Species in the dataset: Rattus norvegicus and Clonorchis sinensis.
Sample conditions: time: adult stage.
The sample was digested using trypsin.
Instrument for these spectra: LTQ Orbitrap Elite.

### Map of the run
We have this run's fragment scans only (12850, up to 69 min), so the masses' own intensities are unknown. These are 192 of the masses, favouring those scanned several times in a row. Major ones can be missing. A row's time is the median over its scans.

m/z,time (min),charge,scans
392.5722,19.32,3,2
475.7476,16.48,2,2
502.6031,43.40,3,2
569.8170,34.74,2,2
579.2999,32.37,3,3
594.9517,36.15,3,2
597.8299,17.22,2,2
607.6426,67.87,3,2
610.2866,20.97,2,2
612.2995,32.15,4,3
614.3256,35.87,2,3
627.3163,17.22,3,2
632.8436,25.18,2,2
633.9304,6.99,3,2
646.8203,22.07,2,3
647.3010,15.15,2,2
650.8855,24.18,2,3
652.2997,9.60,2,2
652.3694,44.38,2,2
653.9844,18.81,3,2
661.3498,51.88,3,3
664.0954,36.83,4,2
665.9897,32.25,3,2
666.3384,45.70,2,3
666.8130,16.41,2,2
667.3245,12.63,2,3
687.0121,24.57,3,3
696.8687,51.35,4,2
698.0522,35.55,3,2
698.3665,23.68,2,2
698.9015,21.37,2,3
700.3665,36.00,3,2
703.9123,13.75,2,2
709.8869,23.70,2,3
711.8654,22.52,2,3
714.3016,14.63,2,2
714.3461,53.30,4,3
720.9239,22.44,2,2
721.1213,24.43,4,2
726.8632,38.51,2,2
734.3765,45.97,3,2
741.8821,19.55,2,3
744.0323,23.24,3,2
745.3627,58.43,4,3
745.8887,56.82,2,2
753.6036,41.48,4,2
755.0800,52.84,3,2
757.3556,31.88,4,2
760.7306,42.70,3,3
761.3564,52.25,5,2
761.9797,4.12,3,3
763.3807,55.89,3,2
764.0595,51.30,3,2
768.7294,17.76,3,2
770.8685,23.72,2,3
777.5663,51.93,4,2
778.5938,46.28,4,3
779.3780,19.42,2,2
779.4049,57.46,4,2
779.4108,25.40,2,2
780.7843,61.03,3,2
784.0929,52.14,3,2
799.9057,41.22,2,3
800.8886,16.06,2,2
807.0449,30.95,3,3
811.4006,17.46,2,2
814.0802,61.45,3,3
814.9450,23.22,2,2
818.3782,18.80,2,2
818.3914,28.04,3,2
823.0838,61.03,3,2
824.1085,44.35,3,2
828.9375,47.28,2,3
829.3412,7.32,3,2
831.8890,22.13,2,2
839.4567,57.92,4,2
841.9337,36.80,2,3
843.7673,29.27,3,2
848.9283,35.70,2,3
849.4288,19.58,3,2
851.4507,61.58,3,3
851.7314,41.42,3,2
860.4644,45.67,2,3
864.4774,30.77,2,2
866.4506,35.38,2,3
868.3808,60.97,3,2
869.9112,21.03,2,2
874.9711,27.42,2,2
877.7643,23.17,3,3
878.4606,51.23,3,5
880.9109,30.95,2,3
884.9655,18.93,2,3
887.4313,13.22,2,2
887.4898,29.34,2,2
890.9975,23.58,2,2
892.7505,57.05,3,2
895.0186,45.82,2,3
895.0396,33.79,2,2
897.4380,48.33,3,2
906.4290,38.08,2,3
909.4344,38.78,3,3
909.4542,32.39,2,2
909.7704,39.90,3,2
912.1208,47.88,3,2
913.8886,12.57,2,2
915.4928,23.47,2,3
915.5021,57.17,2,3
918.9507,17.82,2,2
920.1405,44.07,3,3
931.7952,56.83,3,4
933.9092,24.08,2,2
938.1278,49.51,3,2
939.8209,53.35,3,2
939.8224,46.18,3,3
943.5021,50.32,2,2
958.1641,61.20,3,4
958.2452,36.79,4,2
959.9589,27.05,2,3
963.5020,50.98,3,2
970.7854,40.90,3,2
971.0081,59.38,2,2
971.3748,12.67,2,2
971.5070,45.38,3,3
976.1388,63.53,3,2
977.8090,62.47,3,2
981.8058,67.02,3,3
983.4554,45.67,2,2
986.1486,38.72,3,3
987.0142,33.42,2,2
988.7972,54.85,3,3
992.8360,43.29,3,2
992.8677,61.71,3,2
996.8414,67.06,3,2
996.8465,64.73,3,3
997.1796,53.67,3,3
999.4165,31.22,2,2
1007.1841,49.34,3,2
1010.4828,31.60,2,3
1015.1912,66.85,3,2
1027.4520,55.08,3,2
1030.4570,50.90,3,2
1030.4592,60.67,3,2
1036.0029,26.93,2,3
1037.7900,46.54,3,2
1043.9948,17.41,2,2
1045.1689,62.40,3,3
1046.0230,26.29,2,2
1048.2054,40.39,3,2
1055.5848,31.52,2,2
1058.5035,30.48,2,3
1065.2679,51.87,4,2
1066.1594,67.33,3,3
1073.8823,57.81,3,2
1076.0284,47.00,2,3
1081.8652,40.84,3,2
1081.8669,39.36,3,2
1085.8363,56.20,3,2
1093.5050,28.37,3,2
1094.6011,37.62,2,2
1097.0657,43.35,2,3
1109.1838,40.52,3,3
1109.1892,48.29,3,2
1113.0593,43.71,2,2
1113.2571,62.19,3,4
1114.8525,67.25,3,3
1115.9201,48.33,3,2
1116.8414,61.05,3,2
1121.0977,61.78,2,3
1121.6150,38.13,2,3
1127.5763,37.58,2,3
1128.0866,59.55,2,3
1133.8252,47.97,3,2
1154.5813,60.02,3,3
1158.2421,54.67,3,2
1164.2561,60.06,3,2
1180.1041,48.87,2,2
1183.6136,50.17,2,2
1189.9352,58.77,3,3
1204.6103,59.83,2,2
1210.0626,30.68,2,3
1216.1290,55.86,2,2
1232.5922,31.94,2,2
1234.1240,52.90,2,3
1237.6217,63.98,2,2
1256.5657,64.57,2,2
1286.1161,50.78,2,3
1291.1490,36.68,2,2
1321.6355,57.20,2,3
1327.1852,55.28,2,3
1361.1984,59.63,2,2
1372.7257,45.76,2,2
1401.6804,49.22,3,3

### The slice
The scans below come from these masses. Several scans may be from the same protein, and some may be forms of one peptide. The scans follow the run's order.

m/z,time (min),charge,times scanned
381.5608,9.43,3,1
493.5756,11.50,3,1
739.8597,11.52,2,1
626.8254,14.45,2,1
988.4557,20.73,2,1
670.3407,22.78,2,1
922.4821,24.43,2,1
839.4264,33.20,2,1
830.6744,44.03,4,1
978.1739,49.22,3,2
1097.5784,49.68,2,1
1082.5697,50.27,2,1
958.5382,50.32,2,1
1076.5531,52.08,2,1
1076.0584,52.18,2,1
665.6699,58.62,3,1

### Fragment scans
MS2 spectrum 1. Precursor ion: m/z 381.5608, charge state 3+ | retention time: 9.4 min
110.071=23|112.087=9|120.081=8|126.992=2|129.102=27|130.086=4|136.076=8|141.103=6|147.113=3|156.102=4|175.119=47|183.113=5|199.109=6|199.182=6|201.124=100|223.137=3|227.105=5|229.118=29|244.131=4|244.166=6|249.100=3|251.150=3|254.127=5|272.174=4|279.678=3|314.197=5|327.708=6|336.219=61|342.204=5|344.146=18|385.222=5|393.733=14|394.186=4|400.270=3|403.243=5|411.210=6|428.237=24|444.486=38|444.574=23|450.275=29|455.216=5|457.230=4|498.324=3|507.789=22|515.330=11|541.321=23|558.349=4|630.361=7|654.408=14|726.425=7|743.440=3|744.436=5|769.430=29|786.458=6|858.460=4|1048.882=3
Hits:
1) KDIDLLNRR - high
Source protein: Cytochrome b-c1 complex subunit 2 mitochondrial (CLF_102609, G7Y880)
What each peak is: 112.087 Imm-R-NH3, 175.119 y1, 201.124 internal-DI-CO, 223.137 y3(2+), 227.105 b2-NH3, 229.118 internal-DI, 244.131 b2, 279.678 y4(2+), 314.197 y2-NH3, 327.708 y5-NH3(2+), 336.219 y5(2+), 342.204 internal-IDL, 344.146 internal-DID, 385.222 y6-NH3(2+), 393.733 y6(2+), 428.237 y3-NH3, 450.275 y7(2+), 455.216 b4-NH3, 457.230 internal-DIDL, 507.789 y8(2+), 541.321 y4-NH3, 558.349 y4, 654.408 y5-NH3, 769.430 y6-NH3, 786.458 y6

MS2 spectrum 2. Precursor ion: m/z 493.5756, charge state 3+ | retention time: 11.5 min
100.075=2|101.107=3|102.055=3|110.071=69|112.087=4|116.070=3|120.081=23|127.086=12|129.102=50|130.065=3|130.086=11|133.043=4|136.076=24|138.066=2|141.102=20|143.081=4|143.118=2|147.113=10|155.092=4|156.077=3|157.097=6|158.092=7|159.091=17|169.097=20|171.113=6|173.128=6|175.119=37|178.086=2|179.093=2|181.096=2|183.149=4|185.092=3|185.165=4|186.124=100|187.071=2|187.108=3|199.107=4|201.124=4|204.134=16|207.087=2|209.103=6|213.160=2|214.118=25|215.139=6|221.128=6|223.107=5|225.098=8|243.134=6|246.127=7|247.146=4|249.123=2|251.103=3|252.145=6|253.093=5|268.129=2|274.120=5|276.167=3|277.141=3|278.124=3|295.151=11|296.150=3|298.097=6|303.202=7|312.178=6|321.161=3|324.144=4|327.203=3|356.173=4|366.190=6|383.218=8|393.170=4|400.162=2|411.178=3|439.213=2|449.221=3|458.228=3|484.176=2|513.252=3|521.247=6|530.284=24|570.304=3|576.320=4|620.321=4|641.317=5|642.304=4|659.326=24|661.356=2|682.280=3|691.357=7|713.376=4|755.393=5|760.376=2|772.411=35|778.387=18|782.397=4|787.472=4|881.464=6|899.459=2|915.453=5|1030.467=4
Hits:
1) LSTFDHSAVNMTR - fairly high
Source protein: Cytochrome b-c1 complex subunit 2 mitochondrial (CLF_102609, G7Y880)
What each peak is: 110.071 Imm-H, 112.087 Imm-R-NH3, 120.081 Imm-F, 158.092 y1-NH3, 173.128 a2, 175.119 y1, 201.124 b2, 276.167 y2, 400.162 internal-FDH, 449.221 y8-H2O(2+), 458.228 y8(2+), 521.247 y4, 620.321 y5, 691.357 y6, 760.376 y7-H2O, 778.387 y7, 915.453 y8, 1030.467 y9

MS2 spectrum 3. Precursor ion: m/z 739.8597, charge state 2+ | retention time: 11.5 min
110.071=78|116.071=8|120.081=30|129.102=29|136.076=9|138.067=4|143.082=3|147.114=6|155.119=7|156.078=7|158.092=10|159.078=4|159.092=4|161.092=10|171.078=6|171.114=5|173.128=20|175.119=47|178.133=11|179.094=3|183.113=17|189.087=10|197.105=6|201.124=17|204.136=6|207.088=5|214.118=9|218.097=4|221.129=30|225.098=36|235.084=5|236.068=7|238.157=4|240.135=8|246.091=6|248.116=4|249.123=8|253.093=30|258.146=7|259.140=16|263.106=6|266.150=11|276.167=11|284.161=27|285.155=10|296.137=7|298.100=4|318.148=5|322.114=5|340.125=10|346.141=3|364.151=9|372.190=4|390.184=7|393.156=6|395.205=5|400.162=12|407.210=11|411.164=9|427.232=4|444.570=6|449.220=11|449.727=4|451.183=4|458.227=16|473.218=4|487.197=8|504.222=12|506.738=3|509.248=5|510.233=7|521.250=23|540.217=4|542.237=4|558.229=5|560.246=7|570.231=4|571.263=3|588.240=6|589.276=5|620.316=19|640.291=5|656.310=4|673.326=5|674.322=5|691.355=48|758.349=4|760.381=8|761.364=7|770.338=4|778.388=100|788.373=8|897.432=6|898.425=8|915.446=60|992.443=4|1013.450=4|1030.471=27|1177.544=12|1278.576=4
The same neutral mass as scan 2, in a different charge state and at about the same time. The peaks in common include that scan's y2, y4, y5, y6, y7, y8, y8(2+) and y9.
Hits:
1) LSTFDHSAVNMTR - high
Source protein: Cytochrome b-c1 complex subunit 2 mitochondrial (CLF_102609, G7Y880)
What each peak is: 110.071 Imm-H, 120.081 Imm-F, 158.092 y1-NH3, 159.078 internal-SA, 161.092 internal-ST-CO, 171.078 internal-ST-H2O, 171.114 internal-AV, 173.128 a2, 175.119 y1, 183.113 b2-H2O, 189.087 internal-ST, 197.105 internal-HS-CO, 201.124 b2, 207.088 internal-HS-H2O, 214.118 internal-VN, 218.097 internal-NM-CO, 221.129 internal-TF-CO, 225.098 internal-HS, 240.135 internal-SAV-H2O, 246.091 internal-NM, 249.123 internal-TF, 253.093 internal-DH, 258.146 internal-SAV, 259.140 y2-NH3, 276.167 y2, 284.161 b3-H2O, 285.155 internal-AVN, 296.137 internal-HSA, 322.114 internal-DHS-H2O, 340.125 internal-DHS, 346.141 internal-TFD-H2O, 364.151 internal-TFD, 372.190 internal-SAVN, 390.184 y3-NH3, 395.205 internal-HSAV, 400.162 internal-FDH, 407.210 y3, 411.164 internal-DHSA, 449.220 y8-H2O(2+), 451.183 internal-STFD, 458.227 y8(2+), 487.197 internal-FDHS, 504.222 y4-NH3, 506.738 y9-H2O(2+), 521.250 y4, 589.276 y10(2+), 620.316 y5, 691.355 y6, 760.381 y7-H2O, 761.364 y7-NH3, 778.388 y7, 897.432 y8-H2O, 898.425 y8-NH3, 915.446 y8, 1013.450 y9-NH3, 1030.471 y9, 1177.544 y10

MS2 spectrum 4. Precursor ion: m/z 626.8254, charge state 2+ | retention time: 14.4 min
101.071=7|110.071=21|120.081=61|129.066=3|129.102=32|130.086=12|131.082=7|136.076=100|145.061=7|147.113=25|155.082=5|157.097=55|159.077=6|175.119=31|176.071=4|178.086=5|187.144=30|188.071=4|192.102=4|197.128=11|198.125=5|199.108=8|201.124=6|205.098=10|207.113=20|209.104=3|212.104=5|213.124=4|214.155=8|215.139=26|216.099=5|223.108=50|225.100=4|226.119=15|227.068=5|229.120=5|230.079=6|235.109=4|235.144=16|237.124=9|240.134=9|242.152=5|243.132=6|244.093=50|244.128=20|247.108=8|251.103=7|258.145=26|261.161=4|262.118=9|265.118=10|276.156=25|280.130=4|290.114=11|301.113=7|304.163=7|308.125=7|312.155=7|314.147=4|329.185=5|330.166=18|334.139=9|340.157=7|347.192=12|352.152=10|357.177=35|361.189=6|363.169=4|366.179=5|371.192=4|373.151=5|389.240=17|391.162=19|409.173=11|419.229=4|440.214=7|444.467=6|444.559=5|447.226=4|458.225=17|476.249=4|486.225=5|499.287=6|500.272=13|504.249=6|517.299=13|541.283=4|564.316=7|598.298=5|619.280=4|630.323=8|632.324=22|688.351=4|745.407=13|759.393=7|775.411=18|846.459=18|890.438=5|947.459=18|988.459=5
Hits:
1) VGSYTIDQIEK - high
Source protein: Cytochrome b-c1 complex subunit 2 mitochondrial (CLF_102609, G7Y880)
What each peak is: 101.071 Imm-Q, 129.102 a2, 130.086 y1-NH3, 136.076 Imm-Y, 147.113 y1, 157.097 b2, 226.119 b3-H2O, 244.128 b3, 258.145 y2-H2O, 276.156 y2, 290.114 internal-GSY-H2O, 308.125 internal-GSY, 312.155 internal-TID-H2O, 330.166 internal-TID, 334.139 internal-SYT-H2O, 352.152 internal-SYT, 357.177 internal-IDQ, 371.192 internal-QIE, 389.240 y3, 409.173 internal-GSYT, 458.225 internal-TIDQ, 499.287 y4-H2O, 500.272 y4-NH3, 517.299 y4, 632.324 y5, 745.407 y6, 846.459 y7

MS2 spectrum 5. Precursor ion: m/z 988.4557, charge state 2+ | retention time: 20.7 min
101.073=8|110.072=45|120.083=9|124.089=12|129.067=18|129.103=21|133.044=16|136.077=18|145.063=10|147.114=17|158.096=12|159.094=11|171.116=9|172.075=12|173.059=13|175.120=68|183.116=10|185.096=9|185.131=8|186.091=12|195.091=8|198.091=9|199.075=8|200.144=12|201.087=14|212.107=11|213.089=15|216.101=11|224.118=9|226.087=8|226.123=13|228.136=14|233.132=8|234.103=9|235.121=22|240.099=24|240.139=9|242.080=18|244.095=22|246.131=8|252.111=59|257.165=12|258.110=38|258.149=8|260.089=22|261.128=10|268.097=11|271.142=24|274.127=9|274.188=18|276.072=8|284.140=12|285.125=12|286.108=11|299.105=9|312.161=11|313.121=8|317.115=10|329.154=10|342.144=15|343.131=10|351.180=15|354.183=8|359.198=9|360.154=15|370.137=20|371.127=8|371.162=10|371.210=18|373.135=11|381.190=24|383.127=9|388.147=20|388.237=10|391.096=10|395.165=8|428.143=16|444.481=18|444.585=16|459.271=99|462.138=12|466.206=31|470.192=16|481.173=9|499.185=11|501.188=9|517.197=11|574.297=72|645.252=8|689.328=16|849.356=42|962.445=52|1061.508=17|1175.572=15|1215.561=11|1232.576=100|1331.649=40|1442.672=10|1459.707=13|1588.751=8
Hits:
1) GSDGAEQVGNVLC[+57.0215]DDANVR - high
Source protein: Succinate-semialdehyde dehydrogenase (CLF_109903, H2KUR1)
What each peak is: 101.073 Imm-Q, 129.067 internal-GA, 133.044 Imm-C(cam), 145.063 b2, 158.096 y1-NH3, 173.059 internal-DG, 175.120 y1, 201.087 internal-AE, 228.136 internal-QV, 240.099 internal-EQ-H2O, 242.080 b3-H2O, 244.095 internal-DGA, 257.165 y2-NH3, 258.110 internal-EQ, 260.089 b3, 271.142 internal-VGN, 274.188 y2, 299.105 b4-H2O, 317.115 b4, 360.154 a5, 370.137 b5-H2O, 371.210 y3-NH3, 373.135 internal-DGAE, 388.147 b5, 388.237 y3, 391.096 internal-C[+57.0215]DD, 459.271 y4, 499.185 b6-H2O, 517.197 b6, 574.297 y5, 645.252 b7, 689.328 y6, 849.356 y7, 962.445 y8, 1061.508 y9, 1175.572 y10, 1215.561 y11-NH3, 1232.576 y11, 1331.649 y12, 1442.672 y13-NH3, 1459.707 y13, 1588.751 y14

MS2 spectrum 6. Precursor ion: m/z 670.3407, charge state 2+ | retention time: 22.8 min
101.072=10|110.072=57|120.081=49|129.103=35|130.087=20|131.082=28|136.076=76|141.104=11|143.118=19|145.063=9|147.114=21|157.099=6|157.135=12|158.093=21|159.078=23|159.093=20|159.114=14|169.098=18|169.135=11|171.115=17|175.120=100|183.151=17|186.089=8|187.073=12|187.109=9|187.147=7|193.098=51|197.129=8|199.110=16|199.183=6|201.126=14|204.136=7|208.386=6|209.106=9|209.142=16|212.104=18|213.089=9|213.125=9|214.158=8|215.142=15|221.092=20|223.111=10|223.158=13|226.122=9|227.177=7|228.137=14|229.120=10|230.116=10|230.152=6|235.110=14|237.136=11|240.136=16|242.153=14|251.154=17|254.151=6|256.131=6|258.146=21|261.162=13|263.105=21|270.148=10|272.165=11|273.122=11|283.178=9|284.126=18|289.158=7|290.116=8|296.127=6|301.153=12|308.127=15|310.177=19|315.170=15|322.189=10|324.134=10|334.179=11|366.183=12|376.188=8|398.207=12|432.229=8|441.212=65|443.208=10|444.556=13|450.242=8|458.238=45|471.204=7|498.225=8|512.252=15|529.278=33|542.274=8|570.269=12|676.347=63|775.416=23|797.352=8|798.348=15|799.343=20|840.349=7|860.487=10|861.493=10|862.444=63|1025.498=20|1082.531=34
Hits:
1) SGLGYSVFAPADR - high
Source protein: Cytochrome b-c1 complex subunit 2 mitochondrial (CLF_102609, G7Y880)
What each peak is: 120.081 Imm-F, 136.076 Imm-Y, 145.063 b2, 158.093 y1-NH3, 175.120 y1, 228.137 internal-GLG, 230.152 a3, 240.136 b3-H2O, 258.146 b3, 273.122 y2-NH3, 284.126 internal-PAD, 290.116 internal-GYS-H2O, 308.127 internal-GYS, 315.170 b4, 334.179 internal-LGY, 441.212 y4-NH3, 458.238 y4, 512.252 y5-NH3, 529.278 y5, 676.347 y6, 775.416 y7, 862.444 y8, 1025.498 y9, 1082.531 y10

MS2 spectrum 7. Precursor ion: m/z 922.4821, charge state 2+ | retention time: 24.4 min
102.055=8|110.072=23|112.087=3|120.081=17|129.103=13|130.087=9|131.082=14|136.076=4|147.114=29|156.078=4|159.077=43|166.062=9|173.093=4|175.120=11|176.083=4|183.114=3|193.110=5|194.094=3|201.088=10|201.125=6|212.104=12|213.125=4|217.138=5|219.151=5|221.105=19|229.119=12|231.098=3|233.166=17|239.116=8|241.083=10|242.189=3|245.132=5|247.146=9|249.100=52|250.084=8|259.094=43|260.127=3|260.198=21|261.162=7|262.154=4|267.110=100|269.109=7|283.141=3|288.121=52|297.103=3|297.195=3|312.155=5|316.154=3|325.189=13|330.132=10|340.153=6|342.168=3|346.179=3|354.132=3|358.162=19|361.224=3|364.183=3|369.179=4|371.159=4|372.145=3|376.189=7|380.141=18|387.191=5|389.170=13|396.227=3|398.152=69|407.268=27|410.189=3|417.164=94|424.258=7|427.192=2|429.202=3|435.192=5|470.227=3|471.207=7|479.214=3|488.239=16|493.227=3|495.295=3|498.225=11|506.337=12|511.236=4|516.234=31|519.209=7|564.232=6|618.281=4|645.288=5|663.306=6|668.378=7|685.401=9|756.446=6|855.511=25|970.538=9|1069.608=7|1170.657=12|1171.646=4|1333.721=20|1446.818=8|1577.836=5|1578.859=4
Hits:
1) EHMIYTVDVAPNLVSR - high
Source protein: Cytochrome b-c1 complex subunit 2 mitochondrial (CLF_102609, G7Y880)
What each peak is: 102.055 a1, 110.072 Imm-H, 112.087 Imm-R-NH3, 136.076 Imm-Y, 175.120 y1, 239.116 a2, 249.100 b2-H2O, 262.154 y2, 267.110 b2, 283.141 internal-APN, 316.154 internal-TVD, 325.189 internal-PNL, 361.224 y3, 380.141 b3-H2O, 396.227 internal-APNL, 398.152 b3, 424.258 internal-PNLV, 479.214 internal-YTVD, 493.227 b4-H2O, 511.236 b4, 668.378 y6-NH3, 685.401 y6, 756.446 y7, 855.511 y8, 970.538 y9, 1069.608 y10, 1170.657 y11, 1333.721 y12, 1446.818 y13, 1577.836 y14

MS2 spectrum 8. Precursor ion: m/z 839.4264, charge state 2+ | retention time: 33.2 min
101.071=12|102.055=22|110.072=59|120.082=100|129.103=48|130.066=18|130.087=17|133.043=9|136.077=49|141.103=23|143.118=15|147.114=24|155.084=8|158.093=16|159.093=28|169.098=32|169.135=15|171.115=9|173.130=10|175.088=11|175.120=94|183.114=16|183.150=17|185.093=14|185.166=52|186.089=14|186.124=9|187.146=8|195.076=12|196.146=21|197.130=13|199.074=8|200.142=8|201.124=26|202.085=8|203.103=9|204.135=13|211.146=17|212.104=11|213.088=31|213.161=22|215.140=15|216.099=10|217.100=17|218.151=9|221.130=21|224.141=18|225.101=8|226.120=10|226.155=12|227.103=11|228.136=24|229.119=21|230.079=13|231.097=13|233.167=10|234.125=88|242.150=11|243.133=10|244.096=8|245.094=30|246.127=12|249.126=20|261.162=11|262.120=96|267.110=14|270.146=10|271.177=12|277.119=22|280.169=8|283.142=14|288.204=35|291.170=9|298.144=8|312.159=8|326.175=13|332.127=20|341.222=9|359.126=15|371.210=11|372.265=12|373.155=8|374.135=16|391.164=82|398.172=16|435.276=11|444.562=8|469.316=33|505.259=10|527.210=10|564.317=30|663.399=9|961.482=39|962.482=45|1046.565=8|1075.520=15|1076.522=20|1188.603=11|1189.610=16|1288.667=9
Hits:
1) NFEVLNPANDEFIR - high
Source protein: Succinate-semialdehyde dehydrogenase (CLF_109903, H2KUR1)
What each peak is: 102.055 Imm-E, 120.082 Imm-F, 158.093 y1-NH3, 175.120 y1, 234.125 a2, 245.094 b2-NH3, 262.120 b2, 271.177 y2-NH3, 283.142 internal-NPA, 288.204 y2, 373.155 b3-H2O, 374.135 b3-NH3, 391.164 b3, 398.172 internal-PAND, 435.276 y3, 527.210 internal-PANDE, 564.317 y4, 961.482 y8, 962.482 y8 M+1, 1075.520 y9, 1076.522 y9 M+1, 1188.603 y10

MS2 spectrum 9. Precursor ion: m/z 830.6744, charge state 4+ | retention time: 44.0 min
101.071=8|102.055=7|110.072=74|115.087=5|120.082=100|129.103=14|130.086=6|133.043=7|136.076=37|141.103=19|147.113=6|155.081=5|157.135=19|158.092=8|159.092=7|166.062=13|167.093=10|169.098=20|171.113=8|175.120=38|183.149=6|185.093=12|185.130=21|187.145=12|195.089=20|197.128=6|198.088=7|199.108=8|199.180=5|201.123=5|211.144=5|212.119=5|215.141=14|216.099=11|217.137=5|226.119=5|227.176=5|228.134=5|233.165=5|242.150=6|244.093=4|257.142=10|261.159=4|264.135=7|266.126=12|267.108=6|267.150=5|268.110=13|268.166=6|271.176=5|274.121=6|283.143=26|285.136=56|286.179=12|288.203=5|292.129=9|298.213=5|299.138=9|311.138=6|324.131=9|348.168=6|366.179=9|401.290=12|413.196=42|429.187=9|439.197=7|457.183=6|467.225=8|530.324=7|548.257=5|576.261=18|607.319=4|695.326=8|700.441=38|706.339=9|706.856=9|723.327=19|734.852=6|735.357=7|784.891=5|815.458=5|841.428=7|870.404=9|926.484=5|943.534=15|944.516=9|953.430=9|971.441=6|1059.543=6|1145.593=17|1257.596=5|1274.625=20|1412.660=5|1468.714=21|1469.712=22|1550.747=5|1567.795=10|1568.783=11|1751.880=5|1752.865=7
Hits:
1) FHQYFFTPANTTIALVGHESDQDGLELLR - high
Source protein: Cytochrome b-c1 complex subunit 2 mitochondrial (CLF_102609, G7Y880)
What each peak is: 101.071 Imm-Q, 102.055 Imm-E, 110.072 Imm-H, 120.082 Imm-F, 136.076 Imm-Y, 141.103 internal-PA-CO, 157.135 internal-IA-CO, 158.092 y1-NH3, 167.093 internal-GH-CO, 169.098 internal-PA, 171.113 internal-GL, 175.120 y1, 185.130 internal-IA, 187.145 internal-TI-CO, 195.089 internal-GH, 197.128 internal-TI-H2O, 198.088 internal-NT-H2O, 199.108 internal-TP, 199.180 internal-LL-CO, 215.141 internal-TI, 216.099 internal-NT, 227.176 internal-LL, 244.093 internal-DQ, 257.142 a2, 264.135 internal-QY-CO, 266.126 internal-HQ, 268.166 internal-TIA-H2O, 271.176 y2-NH3, 283.143 internal-PAN, 285.136 b2, 286.179 internal-TIA, 288.203 y2, 292.129 internal-QY, 298.213 internal-IAL, 311.138 internal-YF, 324.131 internal-GHE, 401.290 y3, 413.196 b3, 429.187 internal-HQY, 439.197 internal-QYF, 530.324 y4, 576.261 b4, 700.441 y6, 706.339 y12(2+), 723.327 b5, 734.852 y13(2+), 735.357 y13(2+) M+1, 784.891 b13(2+), 815.458 y7, 870.404 b6, 926.484 b16(2+), 943.534 y8, 953.430 b7-H2O, 971.441 b7, 1145.593 y10, 1257.596 y11-NH3, 1274.625 y11, 1468.714 y13, 1469.712 y13 M+1, 1550.747 b13-H2O, 1567.795 y14, 1568.783 b13, 1751.880 y16, 1752.865 b15

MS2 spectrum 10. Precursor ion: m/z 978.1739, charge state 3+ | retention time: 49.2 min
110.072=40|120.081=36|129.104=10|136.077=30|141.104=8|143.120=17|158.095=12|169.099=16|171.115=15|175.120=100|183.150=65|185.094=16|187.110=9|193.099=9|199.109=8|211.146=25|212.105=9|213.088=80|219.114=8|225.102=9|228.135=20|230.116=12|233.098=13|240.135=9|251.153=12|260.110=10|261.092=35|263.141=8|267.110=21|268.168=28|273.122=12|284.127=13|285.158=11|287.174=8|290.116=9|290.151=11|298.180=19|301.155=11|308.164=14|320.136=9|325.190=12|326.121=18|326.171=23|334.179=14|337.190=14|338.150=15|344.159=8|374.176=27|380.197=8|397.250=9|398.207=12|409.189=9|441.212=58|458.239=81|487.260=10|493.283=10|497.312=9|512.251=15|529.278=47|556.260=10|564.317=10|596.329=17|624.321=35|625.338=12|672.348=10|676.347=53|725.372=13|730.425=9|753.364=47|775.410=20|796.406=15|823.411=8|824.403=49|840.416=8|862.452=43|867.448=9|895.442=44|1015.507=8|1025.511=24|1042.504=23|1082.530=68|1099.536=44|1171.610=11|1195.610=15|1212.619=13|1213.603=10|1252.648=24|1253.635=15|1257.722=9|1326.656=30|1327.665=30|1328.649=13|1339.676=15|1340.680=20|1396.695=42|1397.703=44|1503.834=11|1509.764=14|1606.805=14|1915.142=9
Compared with scan 6, this peptide measures about 1592.83 Da heavier. The peaks in common include that scan's y1, y4, y5, y6, y7, y8, y9 and y10.
Hits:
1) MELLHEAAFGLNPLGSGLGYSVFAPADR - high
Source protein: Cytochrome b-c1 complex subunit 2 mitochondrial (CLF_102609, G7Y880)
What each peak is: 110.072 Imm-H, 120.081 Imm-F, 136.077 Imm-Y, 141.104 internal-AP-CO, 143.120 internal-GL-CO, 158.095 y1-NH3, 169.099 internal-AP, 171.115 internal-GL, 175.120 y1, 183.150 internal-PL-CO, 187.110 internal-SV, 211.146 internal-PL, 212.105 internal-NP, 219.114 internal-AF, 228.135 internal-LN, 233.098 a2, 240.135 internal-APA, 251.153 internal-LH, 261.092 b2, 267.110 internal-HE, 268.168 internal-PLG, 273.122 y2-NH3, 284.127 internal-PAD, 285.158 internal-GLN, 290.151 y2, 320.136 internal-HEA-H2O, 325.190 internal-LNP, 334.179 internal-LGY, 338.150 internal-HEA, 344.159 y3-NH3, 374.176 b3, 380.197 internal-LHE, 441.212 y4-NH3, 458.239 y4, 487.260 b4, 493.283 internal-ELLH, 512.251 y5-NH3, 529.278 y5, 596.329 a5, 624.321 b5, 676.347 y6, 725.372 a6, 753.364 b6, 775.410 y7, 796.406 a7, 824.403 b7, 862.452 y8, 867.448 a8, 895.442 b8, 1025.511 y9, 1042.504 b9, 1082.530 y10, 1099.536 b10, 1195.610 y11, 1212.619 b11, 1252.648 y12, 1326.656 b12, 1327.665 b12 M+1, 1339.676 y13, 1340.680 y13 M+1, 1396.695 y14, 1397.703 y14 M+1, 1509.764 y15

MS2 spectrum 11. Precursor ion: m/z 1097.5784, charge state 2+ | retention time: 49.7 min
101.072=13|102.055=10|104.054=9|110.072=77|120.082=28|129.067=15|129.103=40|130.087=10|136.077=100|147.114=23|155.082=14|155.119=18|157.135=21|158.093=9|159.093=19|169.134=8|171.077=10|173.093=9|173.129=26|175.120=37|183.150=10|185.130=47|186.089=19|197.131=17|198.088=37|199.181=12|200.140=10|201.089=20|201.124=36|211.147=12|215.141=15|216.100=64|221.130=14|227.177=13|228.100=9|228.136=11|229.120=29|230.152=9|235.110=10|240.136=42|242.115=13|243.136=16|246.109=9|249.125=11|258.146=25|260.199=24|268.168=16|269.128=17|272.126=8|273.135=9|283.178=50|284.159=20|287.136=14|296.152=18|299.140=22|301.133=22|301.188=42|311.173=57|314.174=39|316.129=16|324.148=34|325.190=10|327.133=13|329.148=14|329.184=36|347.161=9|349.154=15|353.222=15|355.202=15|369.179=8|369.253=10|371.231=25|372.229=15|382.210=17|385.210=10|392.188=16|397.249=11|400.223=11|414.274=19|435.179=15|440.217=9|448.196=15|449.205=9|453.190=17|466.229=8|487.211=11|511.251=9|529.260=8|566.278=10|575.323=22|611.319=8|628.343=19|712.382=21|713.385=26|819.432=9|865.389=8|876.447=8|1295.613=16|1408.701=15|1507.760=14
Hits:
1) AGSILAELATSSAFYHWELK - low
Source protein: Cytochrome b-c1 complex subunit 2 mitochondrial (CLF_102609, G7Y880), if the peptide is right
What each peak is: 101.072 a2, 102.055 Imm-E, 110.072 Imm-H, 120.082 Imm-F, 129.067 b2, 129.103 y1-H2O, 130.087 y1-NH3, 136.077 Imm-Y, 147.114 y1, 159.093 Imm-W, 198.088 b3-H2O, 216.100 b3, 228.100 internal-SSA-H2O, 240.136 internal-GSI-H2O, 246.109 internal-SSA, 258.146 internal-GSI, 260.199 y2, 301.188 a4, 311.173 b4-H2O, 314.174 internal-LAE, 329.184 b4, 347.161 internal-ATSS, 371.231 y3-H2O, 385.210 internal-AELA, 435.179 internal-HWE-H2O, 453.190 internal-HWE, 487.211 internal-YHW, 566.278 internal-HWEL, 575.323 y4, 712.382 y5

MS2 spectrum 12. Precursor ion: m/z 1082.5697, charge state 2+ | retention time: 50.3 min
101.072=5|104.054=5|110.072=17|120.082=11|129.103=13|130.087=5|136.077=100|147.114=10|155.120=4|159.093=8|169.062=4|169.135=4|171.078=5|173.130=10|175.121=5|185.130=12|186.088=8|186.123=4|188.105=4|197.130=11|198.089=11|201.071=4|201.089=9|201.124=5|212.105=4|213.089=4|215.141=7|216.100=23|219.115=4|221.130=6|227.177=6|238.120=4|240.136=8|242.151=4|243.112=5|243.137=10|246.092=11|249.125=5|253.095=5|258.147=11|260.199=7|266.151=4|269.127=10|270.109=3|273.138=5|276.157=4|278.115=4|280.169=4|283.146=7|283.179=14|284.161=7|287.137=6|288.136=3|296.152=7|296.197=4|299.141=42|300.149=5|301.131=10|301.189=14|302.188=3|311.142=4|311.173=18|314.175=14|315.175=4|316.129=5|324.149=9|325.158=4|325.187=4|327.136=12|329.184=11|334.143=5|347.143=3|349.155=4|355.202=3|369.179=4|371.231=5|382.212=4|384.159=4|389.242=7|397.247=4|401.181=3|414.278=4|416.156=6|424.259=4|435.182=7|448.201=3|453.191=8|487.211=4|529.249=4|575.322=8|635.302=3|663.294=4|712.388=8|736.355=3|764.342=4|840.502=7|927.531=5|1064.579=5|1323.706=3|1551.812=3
Hits:
1) AGSILAELATGSAFYHWELK - fairly high
Source protein: a variant or close relative of Cytochrome b-c1 complex subunit 2 mitochondrial (CLF_102609, G7Y880)
What each peak is: 101.072 a2, 110.072 Imm-H, 120.082 Imm-F, 129.103 y1-H2O, 130.087 y1-NH3, 136.077 Imm-Y, 147.114 y1, 159.093 Imm-W, 188.105 a3, 198.089 b3-H2O, 216.100 b3, 240.136 internal-GSI-H2O, 258.147 internal-GSI, 260.199 y2, 301.189 a4, 311.173 b4-H2O, 314.175 internal-LAE, 329.184 b4, 371.231 y3-H2O, 389.242 y3, 424.259 b5-H2O, 435.182 internal-HWE-H2O, 448.201 internal-FYH, 453.191 internal-HWE, 487.211 internal-YHW, 575.322 y4, 712.388 y5, 927.531 b10

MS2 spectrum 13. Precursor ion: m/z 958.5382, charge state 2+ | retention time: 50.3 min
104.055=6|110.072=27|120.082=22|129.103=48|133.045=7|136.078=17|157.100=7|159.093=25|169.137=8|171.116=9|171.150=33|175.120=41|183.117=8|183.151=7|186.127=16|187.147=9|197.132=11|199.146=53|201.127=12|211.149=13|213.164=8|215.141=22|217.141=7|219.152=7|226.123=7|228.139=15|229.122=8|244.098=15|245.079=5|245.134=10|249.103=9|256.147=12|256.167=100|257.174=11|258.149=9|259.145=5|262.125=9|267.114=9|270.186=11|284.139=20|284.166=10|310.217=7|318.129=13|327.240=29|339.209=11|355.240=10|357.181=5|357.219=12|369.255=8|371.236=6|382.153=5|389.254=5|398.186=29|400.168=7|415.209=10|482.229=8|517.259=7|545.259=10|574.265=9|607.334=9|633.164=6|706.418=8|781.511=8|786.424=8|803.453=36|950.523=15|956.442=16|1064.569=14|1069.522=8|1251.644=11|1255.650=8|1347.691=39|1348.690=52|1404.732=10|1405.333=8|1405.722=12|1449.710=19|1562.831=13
Hits:
1) VVGVITPWNFPVSMITR - high
Source protein: Succinate-semialdehyde dehydrogenase (CLF_109903, H2KUR1)
What each peak is: 104.055 Imm-M, 120.082 Imm-F, 159.093 Imm-W, 171.150 a2, 175.120 y1, 199.146 b2, 256.167 b3, 259.145 y2-NH3, 270.186 internal-GVI, 284.166 internal-PVS, 327.240 a4, 355.240 b4, 369.255 internal-VGVI, 389.254 y3, 398.186 internal-PWN, 545.259 internal-PWNF, 607.334 y5, 786.424 y7-NH3, 803.453 y7, 950.523 y8, 1064.569 y9, 1347.691 y11, 1348.690 y11 M+1

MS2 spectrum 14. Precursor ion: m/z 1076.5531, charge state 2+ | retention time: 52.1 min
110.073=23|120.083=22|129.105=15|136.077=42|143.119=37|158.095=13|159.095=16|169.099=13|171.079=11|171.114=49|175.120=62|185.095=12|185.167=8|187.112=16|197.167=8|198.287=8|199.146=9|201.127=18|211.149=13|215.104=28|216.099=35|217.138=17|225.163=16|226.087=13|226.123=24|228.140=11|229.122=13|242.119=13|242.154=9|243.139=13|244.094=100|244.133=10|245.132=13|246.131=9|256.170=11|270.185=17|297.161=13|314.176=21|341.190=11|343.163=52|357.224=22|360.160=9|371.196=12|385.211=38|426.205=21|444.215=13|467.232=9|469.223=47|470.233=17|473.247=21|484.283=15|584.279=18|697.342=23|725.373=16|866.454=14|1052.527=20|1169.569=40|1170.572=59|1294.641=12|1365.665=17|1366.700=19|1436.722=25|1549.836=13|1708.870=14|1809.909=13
Hits:
1) NEVTSAIAALEWYAEEAKR selected as M+1 - fairly high
Source protein: Succinate-semialdehyde dehydrogenase (CLF_109903, H2KUR1)
What each peak is: 136.077 Imm-Y, 158.095 y1-NH3, 159.095 Imm-W, 175.120 y1, 216.099 a2, 226.087 b2-H2O, 244.094 b2, 343.163 b3, 357.224 y3-NH3, 385.211 internal-AALE, 426.205 b4-H2O, 444.215 b4, 584.279 b6-H2O, 697.342 b7-H2O, 866.454 y7, 1052.527 y8, 1294.641 y10, 1365.665 y11, 1436.722 y12, 1549.836 y13

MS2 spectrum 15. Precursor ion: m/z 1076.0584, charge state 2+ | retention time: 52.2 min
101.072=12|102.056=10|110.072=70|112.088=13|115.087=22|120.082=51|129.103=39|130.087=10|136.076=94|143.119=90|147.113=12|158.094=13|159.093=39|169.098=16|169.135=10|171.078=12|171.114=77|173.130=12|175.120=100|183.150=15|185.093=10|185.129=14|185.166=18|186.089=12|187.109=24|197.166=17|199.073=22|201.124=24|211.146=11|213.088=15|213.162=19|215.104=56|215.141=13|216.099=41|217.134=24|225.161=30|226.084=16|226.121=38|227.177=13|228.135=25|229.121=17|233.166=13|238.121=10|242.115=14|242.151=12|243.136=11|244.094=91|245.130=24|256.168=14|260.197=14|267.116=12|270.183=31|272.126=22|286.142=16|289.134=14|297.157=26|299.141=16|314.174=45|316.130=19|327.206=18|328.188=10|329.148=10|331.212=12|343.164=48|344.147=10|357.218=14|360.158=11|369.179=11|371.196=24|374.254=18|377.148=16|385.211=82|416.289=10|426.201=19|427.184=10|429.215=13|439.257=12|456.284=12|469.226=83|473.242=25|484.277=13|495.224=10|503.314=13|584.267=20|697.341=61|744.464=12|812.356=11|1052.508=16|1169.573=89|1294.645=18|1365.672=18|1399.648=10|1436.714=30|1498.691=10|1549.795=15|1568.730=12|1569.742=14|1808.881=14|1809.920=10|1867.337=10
Hits:
1) NEVTSAIAALEWYAEEAKR - high
Source protein: Succinate-semialdehyde dehydrogenase (CLF_109903, H2KUR1)
What each peak is: 102.056 Imm-E, 112.088 Imm-R-NH3, 136.076 Imm-Y, 158.094 y1-NH3, 159.093 Imm-W, 175.120 y1, 216.099 a2, 226.084 b2-H2O, 244.094 b2, 256.168 internal-AIA, 314.174 internal-ALE, 343.164 b3, 357.218 y3-NH3, 374.254 y3, 385.211 internal-AALE, 426.201 b4-H2O, 427.184 b4-NH3, 429.215 internal-LEW, 584.267 b6-H2O, 697.341 b7-H2O, 1052.508 y8, 1294.645 y10, 1365.672 y11, 1436.714 y12, 1549.795 y13

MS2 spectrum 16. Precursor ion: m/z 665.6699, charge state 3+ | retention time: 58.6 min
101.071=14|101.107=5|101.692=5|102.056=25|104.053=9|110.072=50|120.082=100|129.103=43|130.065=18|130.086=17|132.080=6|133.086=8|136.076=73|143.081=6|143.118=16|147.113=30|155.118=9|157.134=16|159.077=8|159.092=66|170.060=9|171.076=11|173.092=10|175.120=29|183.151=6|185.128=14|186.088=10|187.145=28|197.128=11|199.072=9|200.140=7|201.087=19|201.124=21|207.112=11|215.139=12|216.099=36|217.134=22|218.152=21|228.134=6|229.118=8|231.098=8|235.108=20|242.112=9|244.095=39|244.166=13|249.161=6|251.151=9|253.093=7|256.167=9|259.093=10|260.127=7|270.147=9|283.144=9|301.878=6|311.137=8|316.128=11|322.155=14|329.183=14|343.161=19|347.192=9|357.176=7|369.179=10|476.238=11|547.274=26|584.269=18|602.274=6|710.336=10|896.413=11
Against scan 15, the neutral mass is about 156.11 Da lighter. Shared peaks include scan 15's b2 and b3. Moved by the same mass: scan 15's y8 to 896.413 (y7 here).
Hits:
1) NEVTSAIAALEWYAEEAK - high
Source protein: Succinate-semialdehyde dehydrogenase (CLF_109903, H2KUR1)
What each peak is: 101.107 Imm-K, 102.056 Imm-E, 129.103 y1-H2O, 130.086 y1-NH3, 136.076 Imm-Y, 147.113 y1, 159.092 Imm-W, 200.140 y2-H2O, 201.124 y2-NH3, 216.099 a2, 218.152 y2, 242.112 internal-TSA-H2O, 244.095 b2, 256.167 internal-AIA, 260.127 internal-TSA, 329.183 y3-H2O, 343.161 b3, 347.192 y3, 476.238 y4, 547.274 y5, 584.269 b6-H2O, 602.274 b6, 710.336 y6, 896.413 y7

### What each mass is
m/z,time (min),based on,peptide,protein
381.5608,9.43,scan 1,KDIDLLNRR,Cytochrome b-c1 complex subunit 2 mitochondrial (G7Y880)
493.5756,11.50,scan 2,LSTFDHSAVNMTR,Cytochrome b-c1 complex subunit 2 mitochondrial (G7Y880)
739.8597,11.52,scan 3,LSTFDHSAVNMTR,Cytochrome b-c1 complex subunit 2 mitochondrial (G7Y880)
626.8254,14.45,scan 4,VGSYTIDQIEK,Cytochrome b-c1 complex subunit 2 mitochondrial (G7Y880)
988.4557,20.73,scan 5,GSDGAEQVGNVLC[+57.0215]DDANVR,Succinate-semialdehyde dehydrogenase (H2KUR1)
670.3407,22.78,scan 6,SGLGYSVFAPADR,Cytochrome b-c1 complex subunit 2 mitochondrial (G7Y880)
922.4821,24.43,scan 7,EHMIYTVDVAPNLVSR,Cytochrome b-c1 complex subunit 2 mitochondrial (G7Y880)
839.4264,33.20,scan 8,NFEVLNPANDEFIR,Succinate-semialdehyde dehydrogenase (H2KUR1)
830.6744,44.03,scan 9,FHQYFFTPANTTIALVGHESDQDGLELLR,Cytochrome b-c1 complex subunit 2 mitochondrial (G7Y880)
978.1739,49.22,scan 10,MELLHEAAFGLNPLGSGLGYSVFAPADR,Cytochrome b-c1 complex subunit 2 mitochondrial (G7Y880)
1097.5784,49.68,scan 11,AGSILAELATSSAFYHWELK (uncertain),"Cytochrome b-c1 complex subunit 2 mitochondrial (G7Y880), if the peptide is right"
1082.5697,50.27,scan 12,AGSILAELATGSAFYHWELK,a variant or close relative of Cytochrome b-c1 complex subunit 2 mitochondrial (G7Y880)
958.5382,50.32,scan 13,VVGVITPWNFPVSMITR,Succinate-semialdehyde dehydrogenase (H2KUR1)
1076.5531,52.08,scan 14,NEVTSAIAALEWYAEEAKR selected as M+1,Succinate-semialdehyde dehydrogenase (H2KUR1)
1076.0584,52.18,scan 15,NEVTSAIAALEWYAEEAKR,Succinate-semialdehyde dehydrogenase (H2KUR1)
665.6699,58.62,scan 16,NEVTSAIAALEWYAEEAK,Succinate-semialdehyde dehydrogenase (H2KUR1)

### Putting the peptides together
- Scans 1, 2, 3, 4, 6, 7, 9, 10 and 12: 8 peptides of Cytochrome b-c1 complex subunit 2 mitochondrial (CLF_102609, G7Y880) or of its close relatives. Scan 11 may belong here too.
- Scans 5, 8, 13, 14, 15 and 16: 5 peptides of Succinate-semialdehyde dehydrogenase (CLF_109903, H2KUR1). These scans cover residues 157-170, 237-255, 280-296 and 346-364 of its 620 residues.